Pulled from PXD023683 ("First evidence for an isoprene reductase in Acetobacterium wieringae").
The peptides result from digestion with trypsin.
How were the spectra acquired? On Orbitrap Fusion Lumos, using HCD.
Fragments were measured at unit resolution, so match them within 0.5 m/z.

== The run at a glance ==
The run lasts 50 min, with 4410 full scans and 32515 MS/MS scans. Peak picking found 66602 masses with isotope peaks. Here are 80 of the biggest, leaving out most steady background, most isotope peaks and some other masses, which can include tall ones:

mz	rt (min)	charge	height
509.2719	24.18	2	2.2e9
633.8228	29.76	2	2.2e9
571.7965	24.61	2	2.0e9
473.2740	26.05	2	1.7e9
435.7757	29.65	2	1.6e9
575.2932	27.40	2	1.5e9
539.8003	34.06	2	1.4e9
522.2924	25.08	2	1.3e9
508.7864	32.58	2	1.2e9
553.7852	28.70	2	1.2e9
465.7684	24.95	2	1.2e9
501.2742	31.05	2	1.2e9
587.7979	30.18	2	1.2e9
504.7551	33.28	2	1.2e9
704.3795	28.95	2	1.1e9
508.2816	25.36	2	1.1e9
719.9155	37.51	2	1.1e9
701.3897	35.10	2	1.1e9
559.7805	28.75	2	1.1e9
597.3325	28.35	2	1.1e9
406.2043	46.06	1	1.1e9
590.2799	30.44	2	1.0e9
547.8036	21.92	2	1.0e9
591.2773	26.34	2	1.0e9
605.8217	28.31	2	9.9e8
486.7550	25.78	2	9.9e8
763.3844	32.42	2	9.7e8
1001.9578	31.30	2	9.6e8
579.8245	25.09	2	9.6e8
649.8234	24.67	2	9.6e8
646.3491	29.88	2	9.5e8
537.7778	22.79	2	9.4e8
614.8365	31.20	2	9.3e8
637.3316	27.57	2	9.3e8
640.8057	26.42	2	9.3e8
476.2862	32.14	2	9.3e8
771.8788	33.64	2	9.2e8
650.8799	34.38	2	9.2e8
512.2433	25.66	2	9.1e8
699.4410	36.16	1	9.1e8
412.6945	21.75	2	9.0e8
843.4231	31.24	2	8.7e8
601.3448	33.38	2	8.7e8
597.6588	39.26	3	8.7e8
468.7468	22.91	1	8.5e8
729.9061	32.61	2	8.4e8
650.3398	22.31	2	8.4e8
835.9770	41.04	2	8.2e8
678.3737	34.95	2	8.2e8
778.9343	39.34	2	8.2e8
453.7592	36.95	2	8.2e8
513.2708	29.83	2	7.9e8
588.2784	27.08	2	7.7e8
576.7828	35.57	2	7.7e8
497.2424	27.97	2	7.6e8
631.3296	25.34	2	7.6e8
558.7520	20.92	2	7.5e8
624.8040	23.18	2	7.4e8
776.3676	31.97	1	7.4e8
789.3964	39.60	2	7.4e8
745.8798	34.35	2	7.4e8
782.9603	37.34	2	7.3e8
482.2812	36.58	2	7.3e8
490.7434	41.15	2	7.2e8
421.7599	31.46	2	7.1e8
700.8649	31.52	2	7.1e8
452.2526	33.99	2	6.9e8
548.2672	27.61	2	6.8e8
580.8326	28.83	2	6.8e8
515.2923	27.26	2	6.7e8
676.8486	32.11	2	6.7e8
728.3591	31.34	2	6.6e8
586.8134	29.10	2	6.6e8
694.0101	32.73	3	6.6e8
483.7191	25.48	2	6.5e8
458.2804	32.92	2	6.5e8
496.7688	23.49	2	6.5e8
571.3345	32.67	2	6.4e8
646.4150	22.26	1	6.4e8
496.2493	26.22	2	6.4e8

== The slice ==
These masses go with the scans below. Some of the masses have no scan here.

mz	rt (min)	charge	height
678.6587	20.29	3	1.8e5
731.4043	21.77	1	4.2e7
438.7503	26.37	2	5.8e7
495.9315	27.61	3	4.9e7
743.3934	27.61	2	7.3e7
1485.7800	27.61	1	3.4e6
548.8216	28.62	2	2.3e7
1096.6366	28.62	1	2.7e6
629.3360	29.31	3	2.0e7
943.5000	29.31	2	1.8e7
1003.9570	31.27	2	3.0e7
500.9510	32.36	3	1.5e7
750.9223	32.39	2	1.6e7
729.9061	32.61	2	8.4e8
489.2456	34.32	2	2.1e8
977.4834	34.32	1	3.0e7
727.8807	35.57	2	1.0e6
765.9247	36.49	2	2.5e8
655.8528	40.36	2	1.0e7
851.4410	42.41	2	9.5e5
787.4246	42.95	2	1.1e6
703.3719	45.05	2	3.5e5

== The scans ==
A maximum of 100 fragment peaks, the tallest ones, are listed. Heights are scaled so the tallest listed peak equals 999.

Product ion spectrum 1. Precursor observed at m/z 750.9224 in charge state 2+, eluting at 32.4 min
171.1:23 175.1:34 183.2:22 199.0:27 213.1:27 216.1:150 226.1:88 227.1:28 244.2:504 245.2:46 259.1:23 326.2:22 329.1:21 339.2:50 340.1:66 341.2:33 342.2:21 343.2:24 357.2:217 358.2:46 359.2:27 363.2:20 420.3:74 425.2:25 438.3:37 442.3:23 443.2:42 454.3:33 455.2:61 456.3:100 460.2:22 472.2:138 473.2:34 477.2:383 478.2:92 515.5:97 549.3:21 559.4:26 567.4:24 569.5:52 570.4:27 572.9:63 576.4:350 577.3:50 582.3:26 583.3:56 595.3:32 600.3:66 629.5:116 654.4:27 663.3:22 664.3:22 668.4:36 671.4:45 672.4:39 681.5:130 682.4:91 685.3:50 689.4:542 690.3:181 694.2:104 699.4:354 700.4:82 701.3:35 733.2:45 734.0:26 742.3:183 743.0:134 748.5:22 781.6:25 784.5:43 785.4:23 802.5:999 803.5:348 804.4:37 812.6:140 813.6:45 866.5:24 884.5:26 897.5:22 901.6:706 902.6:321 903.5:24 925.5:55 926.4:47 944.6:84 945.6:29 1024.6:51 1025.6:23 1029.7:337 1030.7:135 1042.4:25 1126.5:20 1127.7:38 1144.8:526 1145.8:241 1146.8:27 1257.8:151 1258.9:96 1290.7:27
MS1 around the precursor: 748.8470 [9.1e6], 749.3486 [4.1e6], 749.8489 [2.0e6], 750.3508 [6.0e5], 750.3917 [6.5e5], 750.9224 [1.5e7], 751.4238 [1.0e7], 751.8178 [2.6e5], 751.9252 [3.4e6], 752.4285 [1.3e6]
Hits:
  NELDKVILVGGSTR [99%]
Matched peaks: [(175.1, "y1+"), (216.1, "a2+"), (226.1, "b2-H2O+"), (244.2, "b2+"), (259.1, "y2-NH3+"), (339.2, "b3-H2O+"), (357.2, "b3+"), (358.2, "b3+ M+1"), (363.2, "y3+"), (420.3, "y4+"), (454.3, "b4-H2O+"), (455.2, "b4-NH3+"), (460.2, "y5-NH3+"), (472.2, "b4+"), (473.2, "b4+ M+1"), (477.2, "y5+"), (478.2, "y5+ M+1"), (515.5, "y10++"), (559.4, "y6-NH3+"), (572.9, "y11++"), (576.4, "y6+"), (577.3, "y6+ M+1"), (582.3, "b5-H2O+"), (583.3, "b5-NH3+"), (600.3, "b5+"), (629.5, "y12++"), (681.5, "b6-H2O+"), (689.4, "y7+"), (690.3, "y7+ M+1"), (694.2, "y13++"), (699.4, "b6+"), (700.4, "b6+ M+1"), (742.3, "precursor-H2O++"), (802.5, "y8+"), (803.5, "y8+ M+1"), (812.6, "b7+"), (813.6, "b7+ M+1"), (901.6, "y9+"), (902.6, "y9+ M+1"), (925.5, "b8+"), (1024.6, "b9+"), (1025.6, "b9+ M+1"), (1029.7, "y10+"), (1030.7, "y10+ M+1"), (1127.7, "y11-NH3+"), (1144.8, "y11+"), (1145.8, "y11+ M+1"), (1257.8, "y12+"), (1258.9, "y12+ M+1")]

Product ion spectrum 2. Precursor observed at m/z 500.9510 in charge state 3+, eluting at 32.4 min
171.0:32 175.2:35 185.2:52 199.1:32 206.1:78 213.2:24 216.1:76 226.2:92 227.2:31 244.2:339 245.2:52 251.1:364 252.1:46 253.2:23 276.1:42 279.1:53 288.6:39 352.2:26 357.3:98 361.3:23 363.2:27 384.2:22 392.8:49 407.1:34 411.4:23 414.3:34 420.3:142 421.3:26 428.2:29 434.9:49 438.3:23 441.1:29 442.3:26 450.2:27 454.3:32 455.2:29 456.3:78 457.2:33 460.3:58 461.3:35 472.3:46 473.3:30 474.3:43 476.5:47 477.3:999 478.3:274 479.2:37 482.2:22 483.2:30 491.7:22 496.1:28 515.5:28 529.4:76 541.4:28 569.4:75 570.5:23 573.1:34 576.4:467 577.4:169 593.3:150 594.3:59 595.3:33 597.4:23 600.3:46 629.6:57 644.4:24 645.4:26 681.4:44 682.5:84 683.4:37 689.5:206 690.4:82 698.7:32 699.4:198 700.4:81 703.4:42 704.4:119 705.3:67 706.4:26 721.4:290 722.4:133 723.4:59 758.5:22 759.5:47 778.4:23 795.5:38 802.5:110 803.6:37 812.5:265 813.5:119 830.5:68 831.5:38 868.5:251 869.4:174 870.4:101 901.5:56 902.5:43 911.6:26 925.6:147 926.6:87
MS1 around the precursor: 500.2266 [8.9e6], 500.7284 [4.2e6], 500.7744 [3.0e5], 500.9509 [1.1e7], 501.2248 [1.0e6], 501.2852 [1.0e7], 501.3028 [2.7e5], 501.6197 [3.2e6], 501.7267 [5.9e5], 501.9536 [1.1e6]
Same neutral mass as scan 1, at another charge and at about the same time. The peaks in common include scan 1's y1+, y3+, y4+, y5+, y6+, y7+, y8+ and y9+.
Hits:
  NELDKVILVGGSTR [99%]
Matched peaks: [(175.2, "y1+"), (216.1, "a2+"), (226.2, "b2-H2O+"), (244.2, "b2+"), (276.1, "y2+"), (357.3, "b3+"), (363.2, "y3+"), (420.3, "y4+"), (421.3, "y4+ M+1"), (472.3, "b4+"), (477.3, "y5+"), (478.3, "y5+ M+1"), (576.4, "y6+"), (577.4, "y6+ M+1"), (600.3, "b5+"), (681.4, "b6-H2O+"), (682.5, "b6-NH3+"), (683.4, "b6-NH3+ M+1"), (689.5, "y7+"), (690.4, "y7+ M+1"), (699.4, "b6+"), (700.4, "b6+ M+1"), (802.5, "y8+"), (803.6, "y8+ M+1"), (812.5, "b7+"), (813.5, "b7+ M+1"), (901.5, "y9+"), (925.6, "b8+"), (926.6, "b8+ M+1")]

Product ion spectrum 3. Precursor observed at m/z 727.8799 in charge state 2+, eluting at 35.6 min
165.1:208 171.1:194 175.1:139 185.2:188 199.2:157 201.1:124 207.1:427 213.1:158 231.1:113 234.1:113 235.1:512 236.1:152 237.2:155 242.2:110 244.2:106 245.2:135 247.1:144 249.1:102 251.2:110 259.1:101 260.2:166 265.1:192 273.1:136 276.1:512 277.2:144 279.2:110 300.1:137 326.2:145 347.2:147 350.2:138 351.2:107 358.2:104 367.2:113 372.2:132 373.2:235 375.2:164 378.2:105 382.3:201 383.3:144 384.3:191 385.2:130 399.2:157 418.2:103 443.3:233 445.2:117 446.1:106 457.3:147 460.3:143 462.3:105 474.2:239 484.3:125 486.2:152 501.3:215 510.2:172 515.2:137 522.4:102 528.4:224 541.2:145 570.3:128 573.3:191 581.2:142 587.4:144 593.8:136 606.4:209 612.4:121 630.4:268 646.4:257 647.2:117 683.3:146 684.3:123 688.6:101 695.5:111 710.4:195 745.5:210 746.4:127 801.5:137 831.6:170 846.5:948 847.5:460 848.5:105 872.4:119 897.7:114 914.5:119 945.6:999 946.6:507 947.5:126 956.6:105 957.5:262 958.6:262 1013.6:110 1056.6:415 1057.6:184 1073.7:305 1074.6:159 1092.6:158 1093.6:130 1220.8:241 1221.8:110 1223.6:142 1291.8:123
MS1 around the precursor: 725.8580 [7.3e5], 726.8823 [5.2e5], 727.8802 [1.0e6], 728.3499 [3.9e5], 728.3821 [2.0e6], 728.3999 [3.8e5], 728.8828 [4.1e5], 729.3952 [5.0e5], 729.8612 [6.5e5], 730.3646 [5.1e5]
Hits:
  YAFQVTDEQLLK [99%]
Matched peaks: [(207.1, "a2+"), (235.1, "b2+"), (260.2, "y2+"), (373.2, "y3+ or y6++"), (382.3, "b3+"), (484.3, "y4-NH3+"), (501.3, "y4+"), (510.2, "b4+"), (612.4, "y5-H2O+"), (630.4, "y5+"), (710.4, "b6+"), (745.5, "y6+"), (746.4, "y6+ M+1"), (846.5, "y7+"), (847.5, "y7+ M+1"), (945.6, "y8+"), (946.6, "y8+ M+1"), (1056.6, "y9-NH3+"), (1057.6, "y9-NH3+ M+1"), (1073.7, "y9+"), (1074.6, "y9+ M+1"), (1220.8, "y10+"), (1221.8, "y10+ M+1"), (1291.8, "y11+")]

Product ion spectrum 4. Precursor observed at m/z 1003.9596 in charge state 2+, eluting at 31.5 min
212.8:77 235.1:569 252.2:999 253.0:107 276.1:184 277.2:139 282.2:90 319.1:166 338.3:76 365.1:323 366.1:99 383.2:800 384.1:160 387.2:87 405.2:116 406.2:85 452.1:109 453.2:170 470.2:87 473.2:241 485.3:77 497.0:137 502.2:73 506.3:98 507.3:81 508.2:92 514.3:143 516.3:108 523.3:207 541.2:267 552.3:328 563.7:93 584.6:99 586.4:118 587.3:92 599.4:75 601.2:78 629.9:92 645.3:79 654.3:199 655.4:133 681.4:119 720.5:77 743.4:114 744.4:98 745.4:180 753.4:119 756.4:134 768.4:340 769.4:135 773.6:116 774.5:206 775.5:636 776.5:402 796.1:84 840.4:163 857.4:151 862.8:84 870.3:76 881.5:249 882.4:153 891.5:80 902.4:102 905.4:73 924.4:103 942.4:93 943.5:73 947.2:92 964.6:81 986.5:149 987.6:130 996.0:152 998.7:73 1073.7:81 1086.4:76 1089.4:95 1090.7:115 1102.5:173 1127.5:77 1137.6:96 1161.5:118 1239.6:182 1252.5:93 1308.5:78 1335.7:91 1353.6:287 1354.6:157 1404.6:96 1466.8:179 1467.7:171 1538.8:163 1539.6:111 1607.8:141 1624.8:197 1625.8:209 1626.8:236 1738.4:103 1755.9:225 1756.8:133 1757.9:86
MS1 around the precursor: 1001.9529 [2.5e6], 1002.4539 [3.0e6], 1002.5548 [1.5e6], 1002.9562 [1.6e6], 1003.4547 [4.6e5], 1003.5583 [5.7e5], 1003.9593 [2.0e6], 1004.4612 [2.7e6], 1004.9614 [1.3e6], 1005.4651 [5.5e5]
Hits:
  NHMSALTDQQISEFEEK [99%]
Matched peaks: [(235.1, "b2-NH3+"), (252.2, "b2+"), (276.1, "y2+"), (365.1, "b3-H2O+"), (383.2, "b3+"), (384.1, "b3+ M+1"), (405.2, "y3+"), (452.1, "b4-H2O+"), (453.2, "b4-NH3+"), (470.2, "b4+"), (523.3, "b5-H2O+"), (541.2, "b5+"), (552.3, "y4+"), (654.3, "b6+"), (681.4, "y5+"), (768.4, "y6+"), (769.4, "y6+ M+1"), (870.3, "b8+"), (881.5, "y7+"), (882.4, "y7+ M+1"), (947.2, "y16++"), (1137.6, "y9+"), (1239.6, "b11+"), (1252.5, "y10+"), (1353.6, "y11+"), (1354.6, "y11+ M+1"), (1466.8, "y12+"), (1467.7, "y12+ M+1"), (1607.8, "y14-NH3+"), (1624.8, "y14+"), (1625.8, "y14+ M+1"), (1755.9, "y15+"), (1756.8, "y15+ M+1")]

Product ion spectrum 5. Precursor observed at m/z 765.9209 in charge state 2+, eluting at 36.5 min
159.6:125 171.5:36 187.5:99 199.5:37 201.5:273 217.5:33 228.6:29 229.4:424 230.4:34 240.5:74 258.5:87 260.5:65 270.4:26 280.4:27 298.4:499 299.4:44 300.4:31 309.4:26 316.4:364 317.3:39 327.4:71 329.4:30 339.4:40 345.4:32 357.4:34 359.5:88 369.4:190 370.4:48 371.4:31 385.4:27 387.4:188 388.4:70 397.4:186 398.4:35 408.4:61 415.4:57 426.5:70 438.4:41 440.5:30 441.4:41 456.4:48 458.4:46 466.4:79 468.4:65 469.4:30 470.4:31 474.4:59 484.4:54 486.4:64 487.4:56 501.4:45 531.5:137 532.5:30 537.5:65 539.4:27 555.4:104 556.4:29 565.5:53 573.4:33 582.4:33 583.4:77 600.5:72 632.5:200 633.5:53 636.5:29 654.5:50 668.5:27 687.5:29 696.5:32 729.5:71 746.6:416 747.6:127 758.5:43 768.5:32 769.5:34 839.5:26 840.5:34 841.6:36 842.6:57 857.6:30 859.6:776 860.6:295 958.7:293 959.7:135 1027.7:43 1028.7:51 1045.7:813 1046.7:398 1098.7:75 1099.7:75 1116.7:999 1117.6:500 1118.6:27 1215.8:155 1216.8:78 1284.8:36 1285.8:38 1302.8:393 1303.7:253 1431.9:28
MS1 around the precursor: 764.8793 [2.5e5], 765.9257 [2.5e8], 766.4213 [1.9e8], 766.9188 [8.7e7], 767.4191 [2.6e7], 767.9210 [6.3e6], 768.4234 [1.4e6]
Hits:
  VESVASVLNTGDVLK [99%]
Matched peaks: [(229.4, "b2+"), (260.5, "y2+"), (298.4, "b3-H2O+"), (316.4, "b3+"), (359.5, "y3+"), (387.4, "a4+"), (397.4, "b4-H2O+"), (398.4, "b4-H2O+ M+1"), (415.4, "b4+"), (458.4, "a5+"), (468.4, "b5-H2O+"), (474.4, "y4+"), (486.4, "b5+"), (531.5, "y5+"), (532.5, "y5+ M+1"), (555.4, "b6-H2O+"), (556.4, "b6-H2O+ M+1"), (573.4, "b6+"), (632.5, "y6+"), (633.5, "y6+ M+1"), (654.5, "b7-H2O+"), (729.5, "y7-NH3+"), (746.6, "y7+"), (747.6, "y7+ M+1"), (841.6, "y8-H2O+"), (842.6, "y8-NH3+"), (859.6, "y8+"), (860.6, "y8+ M+1"), (958.7, "y9+"), (959.7, "y9+ M+1"), (1027.7, "y10-H2O+"), (1028.7, "y10-NH3+"), (1045.7, "y10+"), (1046.7, "y10+ M+1"), (1098.7, "y11-H2O+"), (1099.7, "y11-NH3+"), (1116.7, "y11+"), (1117.6, "y11+ M+1"), (1215.8, "y12+"), (1216.8, "y12+ M+1"), (1284.8, "y13-H2O+"), (1285.8, "y13-NH3+"), (1302.8, "y13+"), (1303.7, "y13+ M+1"), (1431.9, "y14+")]

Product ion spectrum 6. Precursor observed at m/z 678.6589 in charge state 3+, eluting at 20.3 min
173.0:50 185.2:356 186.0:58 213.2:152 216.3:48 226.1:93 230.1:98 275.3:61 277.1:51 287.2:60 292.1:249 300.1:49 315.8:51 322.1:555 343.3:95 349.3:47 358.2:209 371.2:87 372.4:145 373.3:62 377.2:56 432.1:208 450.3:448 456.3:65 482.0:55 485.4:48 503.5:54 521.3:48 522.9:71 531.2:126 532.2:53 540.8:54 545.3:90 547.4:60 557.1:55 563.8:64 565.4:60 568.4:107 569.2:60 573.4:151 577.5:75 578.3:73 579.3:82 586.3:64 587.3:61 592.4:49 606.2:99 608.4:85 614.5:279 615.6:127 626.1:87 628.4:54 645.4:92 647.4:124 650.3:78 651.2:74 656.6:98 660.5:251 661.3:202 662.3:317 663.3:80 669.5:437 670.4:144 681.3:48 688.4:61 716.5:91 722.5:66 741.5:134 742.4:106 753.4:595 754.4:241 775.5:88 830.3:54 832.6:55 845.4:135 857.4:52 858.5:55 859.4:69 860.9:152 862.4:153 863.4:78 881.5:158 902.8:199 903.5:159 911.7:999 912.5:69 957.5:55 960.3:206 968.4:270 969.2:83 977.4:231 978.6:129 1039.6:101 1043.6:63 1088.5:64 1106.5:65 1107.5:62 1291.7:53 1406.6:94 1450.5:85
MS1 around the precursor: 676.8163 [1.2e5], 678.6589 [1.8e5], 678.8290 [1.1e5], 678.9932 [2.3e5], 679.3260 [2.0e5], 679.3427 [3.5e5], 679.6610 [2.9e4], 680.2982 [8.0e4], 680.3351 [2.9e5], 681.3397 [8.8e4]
Hits:
  VITGKEDNAEDSSDSNPKK [99%]
Matched peaks: [(185.2, "a2+"), (213.2, "b2+"), (275.3, "y2+"), (287.2, "y5++"), (371.2, "b4+"), (372.4, "b7++ or y3+"), (573.4, "y5+"), (628.4, "b6+"), (688.4, "y6+"), (775.5, "y7+"), (832.6, "y15++"), (845.4, "y8-NH3+"), (857.4, "b8+"), (860.9, "y16++"), (862.4, "y8+"), (863.4, "y8+ M+1"), (911.7, "y17++"), (968.4, "y18++"), (977.4, "y9+"), (978.6, "y9+ M+1"), (1088.5, "y10-H2O+"), (1106.5, "y10+"), (1291.7, "y12+"), (1406.6, "y13+")]

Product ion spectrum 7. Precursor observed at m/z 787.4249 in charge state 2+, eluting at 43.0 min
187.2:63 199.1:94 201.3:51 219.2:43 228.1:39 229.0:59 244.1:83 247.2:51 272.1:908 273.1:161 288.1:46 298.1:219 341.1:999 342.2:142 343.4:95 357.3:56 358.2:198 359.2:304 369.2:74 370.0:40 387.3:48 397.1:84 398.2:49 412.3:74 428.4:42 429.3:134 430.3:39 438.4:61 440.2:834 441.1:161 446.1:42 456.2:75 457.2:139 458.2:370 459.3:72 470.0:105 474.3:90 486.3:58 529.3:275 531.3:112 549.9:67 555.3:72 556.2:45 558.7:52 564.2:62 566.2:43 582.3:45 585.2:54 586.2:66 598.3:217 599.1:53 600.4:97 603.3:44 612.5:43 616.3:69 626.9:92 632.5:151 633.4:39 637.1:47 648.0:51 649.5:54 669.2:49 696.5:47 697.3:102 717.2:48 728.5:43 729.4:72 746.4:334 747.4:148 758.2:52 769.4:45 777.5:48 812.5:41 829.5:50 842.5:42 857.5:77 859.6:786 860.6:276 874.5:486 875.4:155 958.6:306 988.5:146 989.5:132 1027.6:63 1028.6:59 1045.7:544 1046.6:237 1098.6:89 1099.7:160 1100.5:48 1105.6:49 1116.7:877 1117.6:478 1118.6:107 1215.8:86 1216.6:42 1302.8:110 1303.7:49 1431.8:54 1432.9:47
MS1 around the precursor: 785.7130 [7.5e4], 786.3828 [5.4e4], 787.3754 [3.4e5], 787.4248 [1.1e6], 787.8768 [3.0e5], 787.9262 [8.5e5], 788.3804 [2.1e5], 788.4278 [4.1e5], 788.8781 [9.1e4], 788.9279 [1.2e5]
Relative to scan 5, this peptide measures about 43.01 Da heavier. Shared peaks include scan 5's y7+, y8+, y9+, y10+, y11+, y12+, y13+ and y14+. Shifted by that mass: that scan's b2+ to 272.1, b3+ to 359.2, b4+ to 458.2, b5+ to 529.3, b6+ to 616.3.
Hits:
  [+43.0058]-VESVASVLNTGDVLK [85%]
Matched peaks: [(244.1, "a2+"), (272.1, "b2+"), (341.1, "b3-H2O+"), (359.2, "b3+"), (440.2, "b4-H2O+"), (441.1, "b4-H2O+ M+1"), (456.2, "y4-H2O+"), (458.2, "b4+"), (459.3, "b4+ M+1"), (474.3, "y4+"), (529.3, "b5+"), (531.3, "y5+"), (598.3, "b6-H2O+"), (616.3, "b6+"), (632.5, "y6+"), (633.4, "y6+ M+1"), (697.3, "b7-H2O+"), (728.5, "y7-H2O+"), (729.4, "y7-NH3+"), (746.4, "y7+"), (747.4, "y7+ M+1"), (842.5, "y8-NH3+"), (859.6, "y8+"), (860.6, "y8+ M+1"), (958.6, "y9+"), (1027.6, "y10-H2O+"), (1045.7, "y10+"), (1046.6, "y10+ M+1"), (1098.6, "y11-H2O+"), (1116.7, "y11+"), (1117.6, "y11+ M+1"), (1215.8, "y12+"), (1302.8, "y13+"), (1303.7, "y13+ M+1"), (1431.8, "y14+"), (1432.9, "y14+ M+1")]

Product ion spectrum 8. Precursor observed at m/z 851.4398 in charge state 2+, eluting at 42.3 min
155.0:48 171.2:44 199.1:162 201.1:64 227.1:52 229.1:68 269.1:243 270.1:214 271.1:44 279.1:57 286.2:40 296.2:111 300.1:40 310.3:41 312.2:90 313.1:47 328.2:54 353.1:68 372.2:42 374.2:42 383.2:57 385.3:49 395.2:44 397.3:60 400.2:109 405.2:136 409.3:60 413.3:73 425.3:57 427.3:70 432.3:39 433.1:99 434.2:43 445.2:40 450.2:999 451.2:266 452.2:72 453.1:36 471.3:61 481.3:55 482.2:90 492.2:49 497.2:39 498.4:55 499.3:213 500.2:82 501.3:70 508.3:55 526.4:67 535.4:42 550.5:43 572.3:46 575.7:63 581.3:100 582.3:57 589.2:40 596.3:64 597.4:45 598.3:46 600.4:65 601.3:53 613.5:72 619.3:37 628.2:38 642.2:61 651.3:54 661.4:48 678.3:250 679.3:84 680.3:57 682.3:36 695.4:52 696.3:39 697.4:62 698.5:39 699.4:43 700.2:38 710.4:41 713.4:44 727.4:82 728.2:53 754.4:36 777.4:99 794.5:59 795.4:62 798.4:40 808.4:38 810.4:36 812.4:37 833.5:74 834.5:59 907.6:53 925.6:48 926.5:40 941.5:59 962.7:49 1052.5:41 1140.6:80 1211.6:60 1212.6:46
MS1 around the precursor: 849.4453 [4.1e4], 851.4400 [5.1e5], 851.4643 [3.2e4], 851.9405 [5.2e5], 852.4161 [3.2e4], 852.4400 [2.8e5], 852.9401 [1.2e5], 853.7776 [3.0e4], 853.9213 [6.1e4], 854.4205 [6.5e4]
Hits:
  VVILTPNGMVPMPGNY [99%]
Matched peaks: [(171.2, "a2+"), (199.1, "b2+"), (279.1, "y2-NH3+"), (296.2, "y2+"), (312.2, "b3+"), (353.1, "y3+"), (397.3, "a4+"), (425.3, "b4+"), (432.3, "y4-H2O+"), (433.1, "y4-NH3+"), (450.2, "y4+"), (451.2, "y4+ M+1"), (498.4, "a5+"), (508.3, "b5-H2O+"), (526.4, "b5+"), (581.3, "y5+"), (678.3, "y6+"), (679.3, "y6+ M+1"), (777.4, "y7+"), (794.5, "b8+"), (907.6, "b9-H2O+"), (925.6, "b9+")]

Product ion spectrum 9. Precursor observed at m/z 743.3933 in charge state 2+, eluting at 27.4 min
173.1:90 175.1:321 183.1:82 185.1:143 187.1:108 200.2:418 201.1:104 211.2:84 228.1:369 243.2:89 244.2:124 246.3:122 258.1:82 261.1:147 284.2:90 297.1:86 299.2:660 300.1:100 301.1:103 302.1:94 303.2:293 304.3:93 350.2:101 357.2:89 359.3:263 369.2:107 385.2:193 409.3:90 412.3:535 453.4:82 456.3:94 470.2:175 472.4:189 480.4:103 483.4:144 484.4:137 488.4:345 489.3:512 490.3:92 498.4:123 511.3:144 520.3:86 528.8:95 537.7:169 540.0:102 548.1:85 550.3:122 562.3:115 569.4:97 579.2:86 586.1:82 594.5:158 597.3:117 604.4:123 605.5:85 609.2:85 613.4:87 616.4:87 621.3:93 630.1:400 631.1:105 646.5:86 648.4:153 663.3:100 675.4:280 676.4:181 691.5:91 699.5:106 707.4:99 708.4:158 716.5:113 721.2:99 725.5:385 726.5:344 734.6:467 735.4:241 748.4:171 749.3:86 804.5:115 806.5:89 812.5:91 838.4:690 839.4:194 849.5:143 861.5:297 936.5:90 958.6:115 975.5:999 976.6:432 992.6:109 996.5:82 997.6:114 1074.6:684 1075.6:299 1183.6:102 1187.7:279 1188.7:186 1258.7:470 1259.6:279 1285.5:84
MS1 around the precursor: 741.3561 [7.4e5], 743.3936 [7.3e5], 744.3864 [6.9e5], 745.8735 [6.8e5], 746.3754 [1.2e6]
Hits:
  NIALVHYADGEKR [99%]
Matched peaks: [(175.1, "y1+"), (200.2, "a2+"), (211.2, "b2-NH3+"), (228.1, "b2+"), (299.2, "b3+"), (303.2, "y2+"), (412.3, "b4+"), (483.4, "a5+"), (488.4, "y8++"), (489.3, "y4+"), (490.3, "y4+ M+1"), (511.3, "b5+"), (594.5, "y10++"), (604.4, "y5+"), (630.1, "y11++"), (648.4, "b6+"), (675.4, "y6+"), (734.6, "precursor-H2O++"), (838.4, "y7+"), (839.4, "y7+ M+1"), (975.5, "y8+"), (976.6, "y8+ M+1"), (997.6, "b9+"), (1074.6, "y9+"), (1075.6, "y9+ M+1"), (1183.6, "b11+"), (1187.7, "y10+"), (1188.7, "y10+ M+1"), (1258.7, "y11+"), (1259.6, "y11+ M+1")]

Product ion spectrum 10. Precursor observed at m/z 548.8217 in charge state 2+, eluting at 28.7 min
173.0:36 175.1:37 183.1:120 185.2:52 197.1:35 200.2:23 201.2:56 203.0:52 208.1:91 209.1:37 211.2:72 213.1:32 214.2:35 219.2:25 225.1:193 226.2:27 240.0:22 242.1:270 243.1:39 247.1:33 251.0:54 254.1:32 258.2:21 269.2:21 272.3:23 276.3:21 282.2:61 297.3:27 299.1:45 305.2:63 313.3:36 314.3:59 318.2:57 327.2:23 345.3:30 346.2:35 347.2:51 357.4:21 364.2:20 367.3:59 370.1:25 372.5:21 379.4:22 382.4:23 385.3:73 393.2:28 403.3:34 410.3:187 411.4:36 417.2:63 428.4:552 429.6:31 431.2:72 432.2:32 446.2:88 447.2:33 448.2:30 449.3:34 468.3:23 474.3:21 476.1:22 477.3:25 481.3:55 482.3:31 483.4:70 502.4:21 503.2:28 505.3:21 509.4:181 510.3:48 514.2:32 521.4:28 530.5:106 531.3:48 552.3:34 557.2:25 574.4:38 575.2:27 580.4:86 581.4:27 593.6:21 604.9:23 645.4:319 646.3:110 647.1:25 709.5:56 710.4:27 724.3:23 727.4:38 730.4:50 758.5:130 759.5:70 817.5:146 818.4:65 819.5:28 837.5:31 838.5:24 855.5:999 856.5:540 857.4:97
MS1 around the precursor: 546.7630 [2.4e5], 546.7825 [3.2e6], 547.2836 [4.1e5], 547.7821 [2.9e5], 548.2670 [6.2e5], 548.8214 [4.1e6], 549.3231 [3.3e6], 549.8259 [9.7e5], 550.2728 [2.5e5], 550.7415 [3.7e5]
Hits:
  LQPIAQVAEK [99%]
Matched peaks: [(214.2, "a2+"), (225.1, "b2-NH3+"), (242.1, "b2+"), (258.2, "y2-H2O+"), (276.3, "y2+"), (347.2, "y3+"), (428.4, "y8++"), (446.2, "y4+"), (447.2, "y4+ M+1"), (574.4, "y5+"), (645.4, "y6+"), (646.3, "y6+ M+1"), (758.5, "y7+"), (759.5, "y7+ M+1"), (837.5, "y8-H2O+"), (855.5, "y8+"), (856.5, "y8+ M+1")]

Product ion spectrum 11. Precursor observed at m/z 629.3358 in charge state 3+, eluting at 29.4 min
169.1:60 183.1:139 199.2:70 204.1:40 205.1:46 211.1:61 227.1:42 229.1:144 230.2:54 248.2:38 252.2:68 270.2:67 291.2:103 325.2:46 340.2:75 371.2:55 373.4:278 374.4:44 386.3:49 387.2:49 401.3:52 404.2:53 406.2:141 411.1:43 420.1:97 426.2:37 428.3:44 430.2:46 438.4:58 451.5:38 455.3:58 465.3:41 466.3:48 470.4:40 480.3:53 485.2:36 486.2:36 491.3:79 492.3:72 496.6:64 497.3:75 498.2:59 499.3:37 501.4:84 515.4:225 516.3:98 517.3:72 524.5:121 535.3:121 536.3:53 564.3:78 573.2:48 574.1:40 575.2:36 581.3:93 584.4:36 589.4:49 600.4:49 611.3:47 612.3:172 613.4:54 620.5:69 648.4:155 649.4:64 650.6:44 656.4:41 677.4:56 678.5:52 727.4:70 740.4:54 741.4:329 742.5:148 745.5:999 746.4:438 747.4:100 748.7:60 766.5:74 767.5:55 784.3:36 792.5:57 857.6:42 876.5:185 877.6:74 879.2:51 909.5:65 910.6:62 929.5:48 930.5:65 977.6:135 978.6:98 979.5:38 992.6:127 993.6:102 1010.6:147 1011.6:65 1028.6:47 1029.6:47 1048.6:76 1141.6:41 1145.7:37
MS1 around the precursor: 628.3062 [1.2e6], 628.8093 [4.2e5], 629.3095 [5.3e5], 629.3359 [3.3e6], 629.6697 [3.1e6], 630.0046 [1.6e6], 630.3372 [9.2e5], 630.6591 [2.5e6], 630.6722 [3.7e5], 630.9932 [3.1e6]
Hits:
  ILKGEAEPATMPIESATK [99%]
Matched peaks: [(199.2, "a2+"), (248.2, "y2+"), (373.4, "y7++"), (406.2, "y4+"), (420.1, "b8++"), (455.3, "b9++"), (535.3, "y5+"), (536.3, "y5+ M+1"), (612.3, "b6+"), (613.4, "b6+ M+1"), (648.4, "y6+"), (649.4, "y6+ M+1"), (727.4, "y7-H2O+"), (741.4, "b7+"), (742.5, "b7+ M+1"), (745.5, "y7+"), (746.4, "y7+ M+1"), (766.5, "y15++"), (876.5, "y8+"), (877.6, "y8+ M+1"), (909.5, "b9+"), (977.6, "y9+"), (978.6, "y9+ M+1"), (992.6, "b10-H2O+"), (993.6, "b10-H2O+ M+1"), (1010.6, "b10+"), (1011.6, "b10+ M+1"), (1048.6, "y10+"), (1141.6, "b11+"), (1145.7, "y11+")]

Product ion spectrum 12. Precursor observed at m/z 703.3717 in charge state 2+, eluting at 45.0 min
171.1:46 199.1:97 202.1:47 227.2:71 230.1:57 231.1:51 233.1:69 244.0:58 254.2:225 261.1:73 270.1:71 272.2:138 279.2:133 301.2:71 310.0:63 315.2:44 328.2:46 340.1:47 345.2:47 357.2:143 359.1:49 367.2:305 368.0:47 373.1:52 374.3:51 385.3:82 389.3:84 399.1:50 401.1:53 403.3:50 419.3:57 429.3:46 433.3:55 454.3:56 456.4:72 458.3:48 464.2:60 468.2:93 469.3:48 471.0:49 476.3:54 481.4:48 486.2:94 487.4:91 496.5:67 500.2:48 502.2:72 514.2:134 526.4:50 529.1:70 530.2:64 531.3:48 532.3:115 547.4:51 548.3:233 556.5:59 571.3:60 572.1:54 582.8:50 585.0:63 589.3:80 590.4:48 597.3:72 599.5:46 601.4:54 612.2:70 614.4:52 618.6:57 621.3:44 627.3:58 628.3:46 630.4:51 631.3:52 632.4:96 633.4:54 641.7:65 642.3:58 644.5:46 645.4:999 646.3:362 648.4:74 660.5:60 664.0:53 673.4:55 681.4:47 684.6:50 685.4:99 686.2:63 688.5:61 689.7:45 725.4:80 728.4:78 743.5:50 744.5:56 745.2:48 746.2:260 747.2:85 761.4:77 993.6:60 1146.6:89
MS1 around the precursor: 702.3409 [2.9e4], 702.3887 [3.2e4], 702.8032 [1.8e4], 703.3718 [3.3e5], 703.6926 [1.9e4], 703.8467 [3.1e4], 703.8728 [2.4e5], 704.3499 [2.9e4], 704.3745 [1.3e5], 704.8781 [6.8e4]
Hits:
  ASLIFGATPPGDFL [99%]
Matched peaks: [(254.2, "b3-H2O+"), (272.2, "b3+"), (279.2, "y2+"), (357.2, "a4+"), (367.2, "b4-H2O+"), (368.0, "b4-H2O+ M+1"), (385.3, "b4+"), (514.2, "b5-H2O+"), (532.3, "b5+"), (548.3, "y5+"), (571.3, "b6-H2O+"), (589.3, "b6+"), (627.3, "y6-H2O+"), (642.3, "b7-H2O+"), (645.4, "y6+"), (646.3, "y6+ M+1"), (660.5, "b7+"), (728.4, "y7-H2O+"), (761.4, "b8+")]

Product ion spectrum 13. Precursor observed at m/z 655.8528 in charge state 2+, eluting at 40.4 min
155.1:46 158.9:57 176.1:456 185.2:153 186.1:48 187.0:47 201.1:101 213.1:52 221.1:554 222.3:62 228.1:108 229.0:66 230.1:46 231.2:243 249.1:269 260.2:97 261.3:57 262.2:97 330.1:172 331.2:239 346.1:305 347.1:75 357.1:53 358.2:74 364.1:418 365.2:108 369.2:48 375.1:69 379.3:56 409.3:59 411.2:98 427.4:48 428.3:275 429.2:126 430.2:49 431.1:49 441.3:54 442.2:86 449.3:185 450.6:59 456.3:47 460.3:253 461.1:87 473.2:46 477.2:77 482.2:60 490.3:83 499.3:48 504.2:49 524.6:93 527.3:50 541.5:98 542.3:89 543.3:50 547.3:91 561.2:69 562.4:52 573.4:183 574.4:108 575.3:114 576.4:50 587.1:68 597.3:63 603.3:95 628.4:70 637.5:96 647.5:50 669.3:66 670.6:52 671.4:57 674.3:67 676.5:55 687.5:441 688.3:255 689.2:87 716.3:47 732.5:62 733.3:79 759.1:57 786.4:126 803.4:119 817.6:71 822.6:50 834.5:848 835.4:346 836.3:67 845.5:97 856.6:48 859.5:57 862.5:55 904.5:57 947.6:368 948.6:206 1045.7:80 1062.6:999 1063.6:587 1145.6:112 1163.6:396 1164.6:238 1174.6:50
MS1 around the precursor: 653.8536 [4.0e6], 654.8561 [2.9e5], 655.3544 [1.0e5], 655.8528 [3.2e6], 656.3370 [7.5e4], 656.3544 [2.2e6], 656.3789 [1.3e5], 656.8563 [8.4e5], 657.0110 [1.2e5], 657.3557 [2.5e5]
Hits:
  FTDLFNLEAIK [99%]
Matched peaks: [(221.1, "a2+"), (231.2, "b2-H2O+"), (249.1, "b2+"), (260.2, "y2+"), (331.2, "y3+"), (346.1, "b3-H2O+"), (364.1, "b3+"), (365.2, "b3+ M+1"), (442.2, "y4-H2O+"), (449.3, "a4+"), (460.3, "y4+"), (461.1, "y4+ M+1"), (477.2, "b4+"), (573.4, "y5+"), (669.3, "y6-H2O+"), (687.5, "y6+"), (688.3, "y6+ M+1"), (834.5, "y7+"), (835.4, "y7+ M+1"), (947.6, "y8+"), (948.6, "y8+ M+1"), (1062.6, "y9+"), (1063.6, "y9+ M+1"), (1163.6, "y10+"), (1164.6, "b10+")]

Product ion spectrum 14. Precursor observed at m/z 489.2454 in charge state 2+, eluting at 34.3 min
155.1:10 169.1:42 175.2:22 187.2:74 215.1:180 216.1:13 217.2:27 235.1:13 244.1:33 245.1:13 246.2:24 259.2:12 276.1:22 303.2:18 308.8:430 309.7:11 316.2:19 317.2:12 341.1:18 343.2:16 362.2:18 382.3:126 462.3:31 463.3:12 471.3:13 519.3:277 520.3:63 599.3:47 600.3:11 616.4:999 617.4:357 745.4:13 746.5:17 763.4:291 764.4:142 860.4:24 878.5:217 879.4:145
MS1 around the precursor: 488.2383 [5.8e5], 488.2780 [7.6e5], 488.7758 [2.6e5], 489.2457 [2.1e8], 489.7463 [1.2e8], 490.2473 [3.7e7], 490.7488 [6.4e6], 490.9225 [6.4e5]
Hits:
  VDFPGWTR [99%]
Matched peaks: [(175.2, "y1+"), (187.2, "a2+"), (215.1, "b2+"), (276.1, "y2+"), (308.8, "y5++"), (382.3, "y6++"), (462.3, "y3+"), (463.3, "y3+ M+1"), (519.3, "y4+"), (520.3, "y4+ M+1"), (599.3, "y5-NH3+"), (600.3, "y5-NH3+ M+1"), (616.4, "y5+"), (617.4, "y5+ M+1"), (763.4, "y6+"), (764.4, "y6+ M+1"), (860.4, "y7-H2O+"), (878.5, "y7+"), (879.4, "y7+ M+1")]

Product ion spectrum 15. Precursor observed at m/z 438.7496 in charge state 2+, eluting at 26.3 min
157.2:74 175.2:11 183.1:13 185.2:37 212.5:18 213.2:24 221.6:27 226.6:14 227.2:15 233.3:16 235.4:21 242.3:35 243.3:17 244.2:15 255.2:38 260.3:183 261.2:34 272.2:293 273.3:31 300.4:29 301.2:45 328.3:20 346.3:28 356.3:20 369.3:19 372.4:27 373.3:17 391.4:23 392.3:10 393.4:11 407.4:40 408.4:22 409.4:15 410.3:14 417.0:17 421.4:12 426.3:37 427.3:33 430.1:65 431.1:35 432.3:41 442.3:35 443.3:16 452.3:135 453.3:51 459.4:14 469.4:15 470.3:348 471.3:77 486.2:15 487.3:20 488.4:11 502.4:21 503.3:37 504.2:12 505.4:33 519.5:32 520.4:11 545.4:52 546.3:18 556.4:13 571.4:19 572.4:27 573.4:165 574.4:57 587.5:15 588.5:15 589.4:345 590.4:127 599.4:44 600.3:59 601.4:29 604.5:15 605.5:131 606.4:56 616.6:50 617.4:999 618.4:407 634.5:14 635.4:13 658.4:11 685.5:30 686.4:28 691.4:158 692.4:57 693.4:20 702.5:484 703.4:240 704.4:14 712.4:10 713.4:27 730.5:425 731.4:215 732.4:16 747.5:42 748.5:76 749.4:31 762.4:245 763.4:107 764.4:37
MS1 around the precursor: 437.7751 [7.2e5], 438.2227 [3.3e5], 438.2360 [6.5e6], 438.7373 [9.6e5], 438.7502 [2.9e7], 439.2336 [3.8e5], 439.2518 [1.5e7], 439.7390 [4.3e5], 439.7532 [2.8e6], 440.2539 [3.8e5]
Hits:
  RDPTFLK [75%]
Matched peaks: [(255.2, "b2-NH3+"), (260.3, "y2+"), (272.2, "b2+"), (407.4, "y3+"), (452.3, "b4-H2O+"), (470.3, "b4+"), (471.3, "b4+ M+1"), (599.4, "b5-H2O+"), (600.3, "b5-NH3+"), (601.4, "b5-NH3+ M+1"), (605.5, "y5+"), (606.4, "y5+ M+1"), (617.4, "b5+"), (618.4, "b5+ M+1"), (702.5, "a6+ or y6-H2O+"), (713.4, "b6-NH3+"), (730.5, "b6+"), (731.4, "b6+ M+1")]

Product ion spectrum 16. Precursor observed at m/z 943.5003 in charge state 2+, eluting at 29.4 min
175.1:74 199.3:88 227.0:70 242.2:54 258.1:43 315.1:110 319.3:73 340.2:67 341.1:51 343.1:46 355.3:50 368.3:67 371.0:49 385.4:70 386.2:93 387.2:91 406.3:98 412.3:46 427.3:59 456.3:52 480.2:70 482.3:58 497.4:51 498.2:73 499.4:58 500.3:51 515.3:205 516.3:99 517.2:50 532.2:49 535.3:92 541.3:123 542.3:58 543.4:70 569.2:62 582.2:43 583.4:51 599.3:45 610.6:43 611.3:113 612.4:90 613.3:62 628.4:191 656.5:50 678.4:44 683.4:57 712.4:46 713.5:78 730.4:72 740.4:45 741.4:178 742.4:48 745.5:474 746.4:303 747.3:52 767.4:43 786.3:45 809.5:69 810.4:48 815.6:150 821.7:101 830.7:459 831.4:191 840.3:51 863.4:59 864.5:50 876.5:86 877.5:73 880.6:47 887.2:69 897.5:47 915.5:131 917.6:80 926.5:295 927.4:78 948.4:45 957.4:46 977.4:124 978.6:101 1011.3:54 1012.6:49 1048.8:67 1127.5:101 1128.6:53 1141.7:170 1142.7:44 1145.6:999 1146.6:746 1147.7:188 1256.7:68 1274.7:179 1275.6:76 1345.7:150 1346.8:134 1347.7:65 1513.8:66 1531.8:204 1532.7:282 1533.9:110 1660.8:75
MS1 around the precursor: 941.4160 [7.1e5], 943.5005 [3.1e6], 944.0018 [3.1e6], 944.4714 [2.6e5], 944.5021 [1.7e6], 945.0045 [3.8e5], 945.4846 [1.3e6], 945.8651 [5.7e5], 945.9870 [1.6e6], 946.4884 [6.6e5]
Same neutral mass as scan 11, at another charge and at about the same time. The peaks in common include scan 11's b7+, b11+, y4+, y5+, y7+, y8+, y9+ and y11+.
Hits:
  ILKGEAEPATMPIESATK [99%]
Matched peaks: [(199.3, "a2+"), (319.3, "y3+"), (355.3, "b3+"), (406.3, "y4+"), (412.3, "b4+"), (535.3, "y5+"), (541.3, "b5+"), (542.3, "b5+ M+1"), (713.5, "a7+"), (741.4, "b7+"), (742.4, "b7+ M+1"), (745.5, "y7+"), (830.7, "y16++"), (876.5, "y8+"), (887.2, "y17++"), (977.4, "y9+"), (1141.7, "b11+"), (1142.7, "b11+ M+1"), (1145.6, "y11+"), (1146.6, "y11+ M+1"), (1256.7, "y12-H2O+"), (1274.7, "y12+"), (1275.6, "y12+ M+1"), (1345.7, "y13+"), (1346.8, "y13+ M+1"), (1513.8, "y15-H2O+"), (1531.8, "y15+")]

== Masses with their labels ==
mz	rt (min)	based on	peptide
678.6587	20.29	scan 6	VITGKEDNAEDSSDSNPKK
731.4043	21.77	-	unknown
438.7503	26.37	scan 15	RDPTFLK (uncertain)
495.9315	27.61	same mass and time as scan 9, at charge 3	NIALVHYADGEKR
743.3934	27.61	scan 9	NIALVHYADGEKR
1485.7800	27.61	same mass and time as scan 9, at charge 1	NIALVHYADGEKR
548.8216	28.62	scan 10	LQPIAQVAEK
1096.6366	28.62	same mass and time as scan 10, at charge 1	LQPIAQVAEK
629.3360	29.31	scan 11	ILKGEAEPATMPIESATK
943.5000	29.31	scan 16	ILKGEAEPATMPIESATK
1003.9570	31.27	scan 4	NHMSALTDQQISEFEEK
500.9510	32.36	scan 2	NELDKVILVGGSTR
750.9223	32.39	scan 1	NELDKVILVGGSTR
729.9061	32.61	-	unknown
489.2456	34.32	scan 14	VDFPGWTR
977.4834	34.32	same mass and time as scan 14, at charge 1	VDFPGWTR
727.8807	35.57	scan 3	YAFQVTDEQLLK
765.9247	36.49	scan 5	VESVASVLNTGDVLK
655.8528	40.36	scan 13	FTDLFNLEAIK
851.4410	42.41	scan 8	VVILTPNGMVPMPGNY
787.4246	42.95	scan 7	[+43.0058]-VESVASVLNTGDVLK
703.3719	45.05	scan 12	ASLIFGATPPGDFL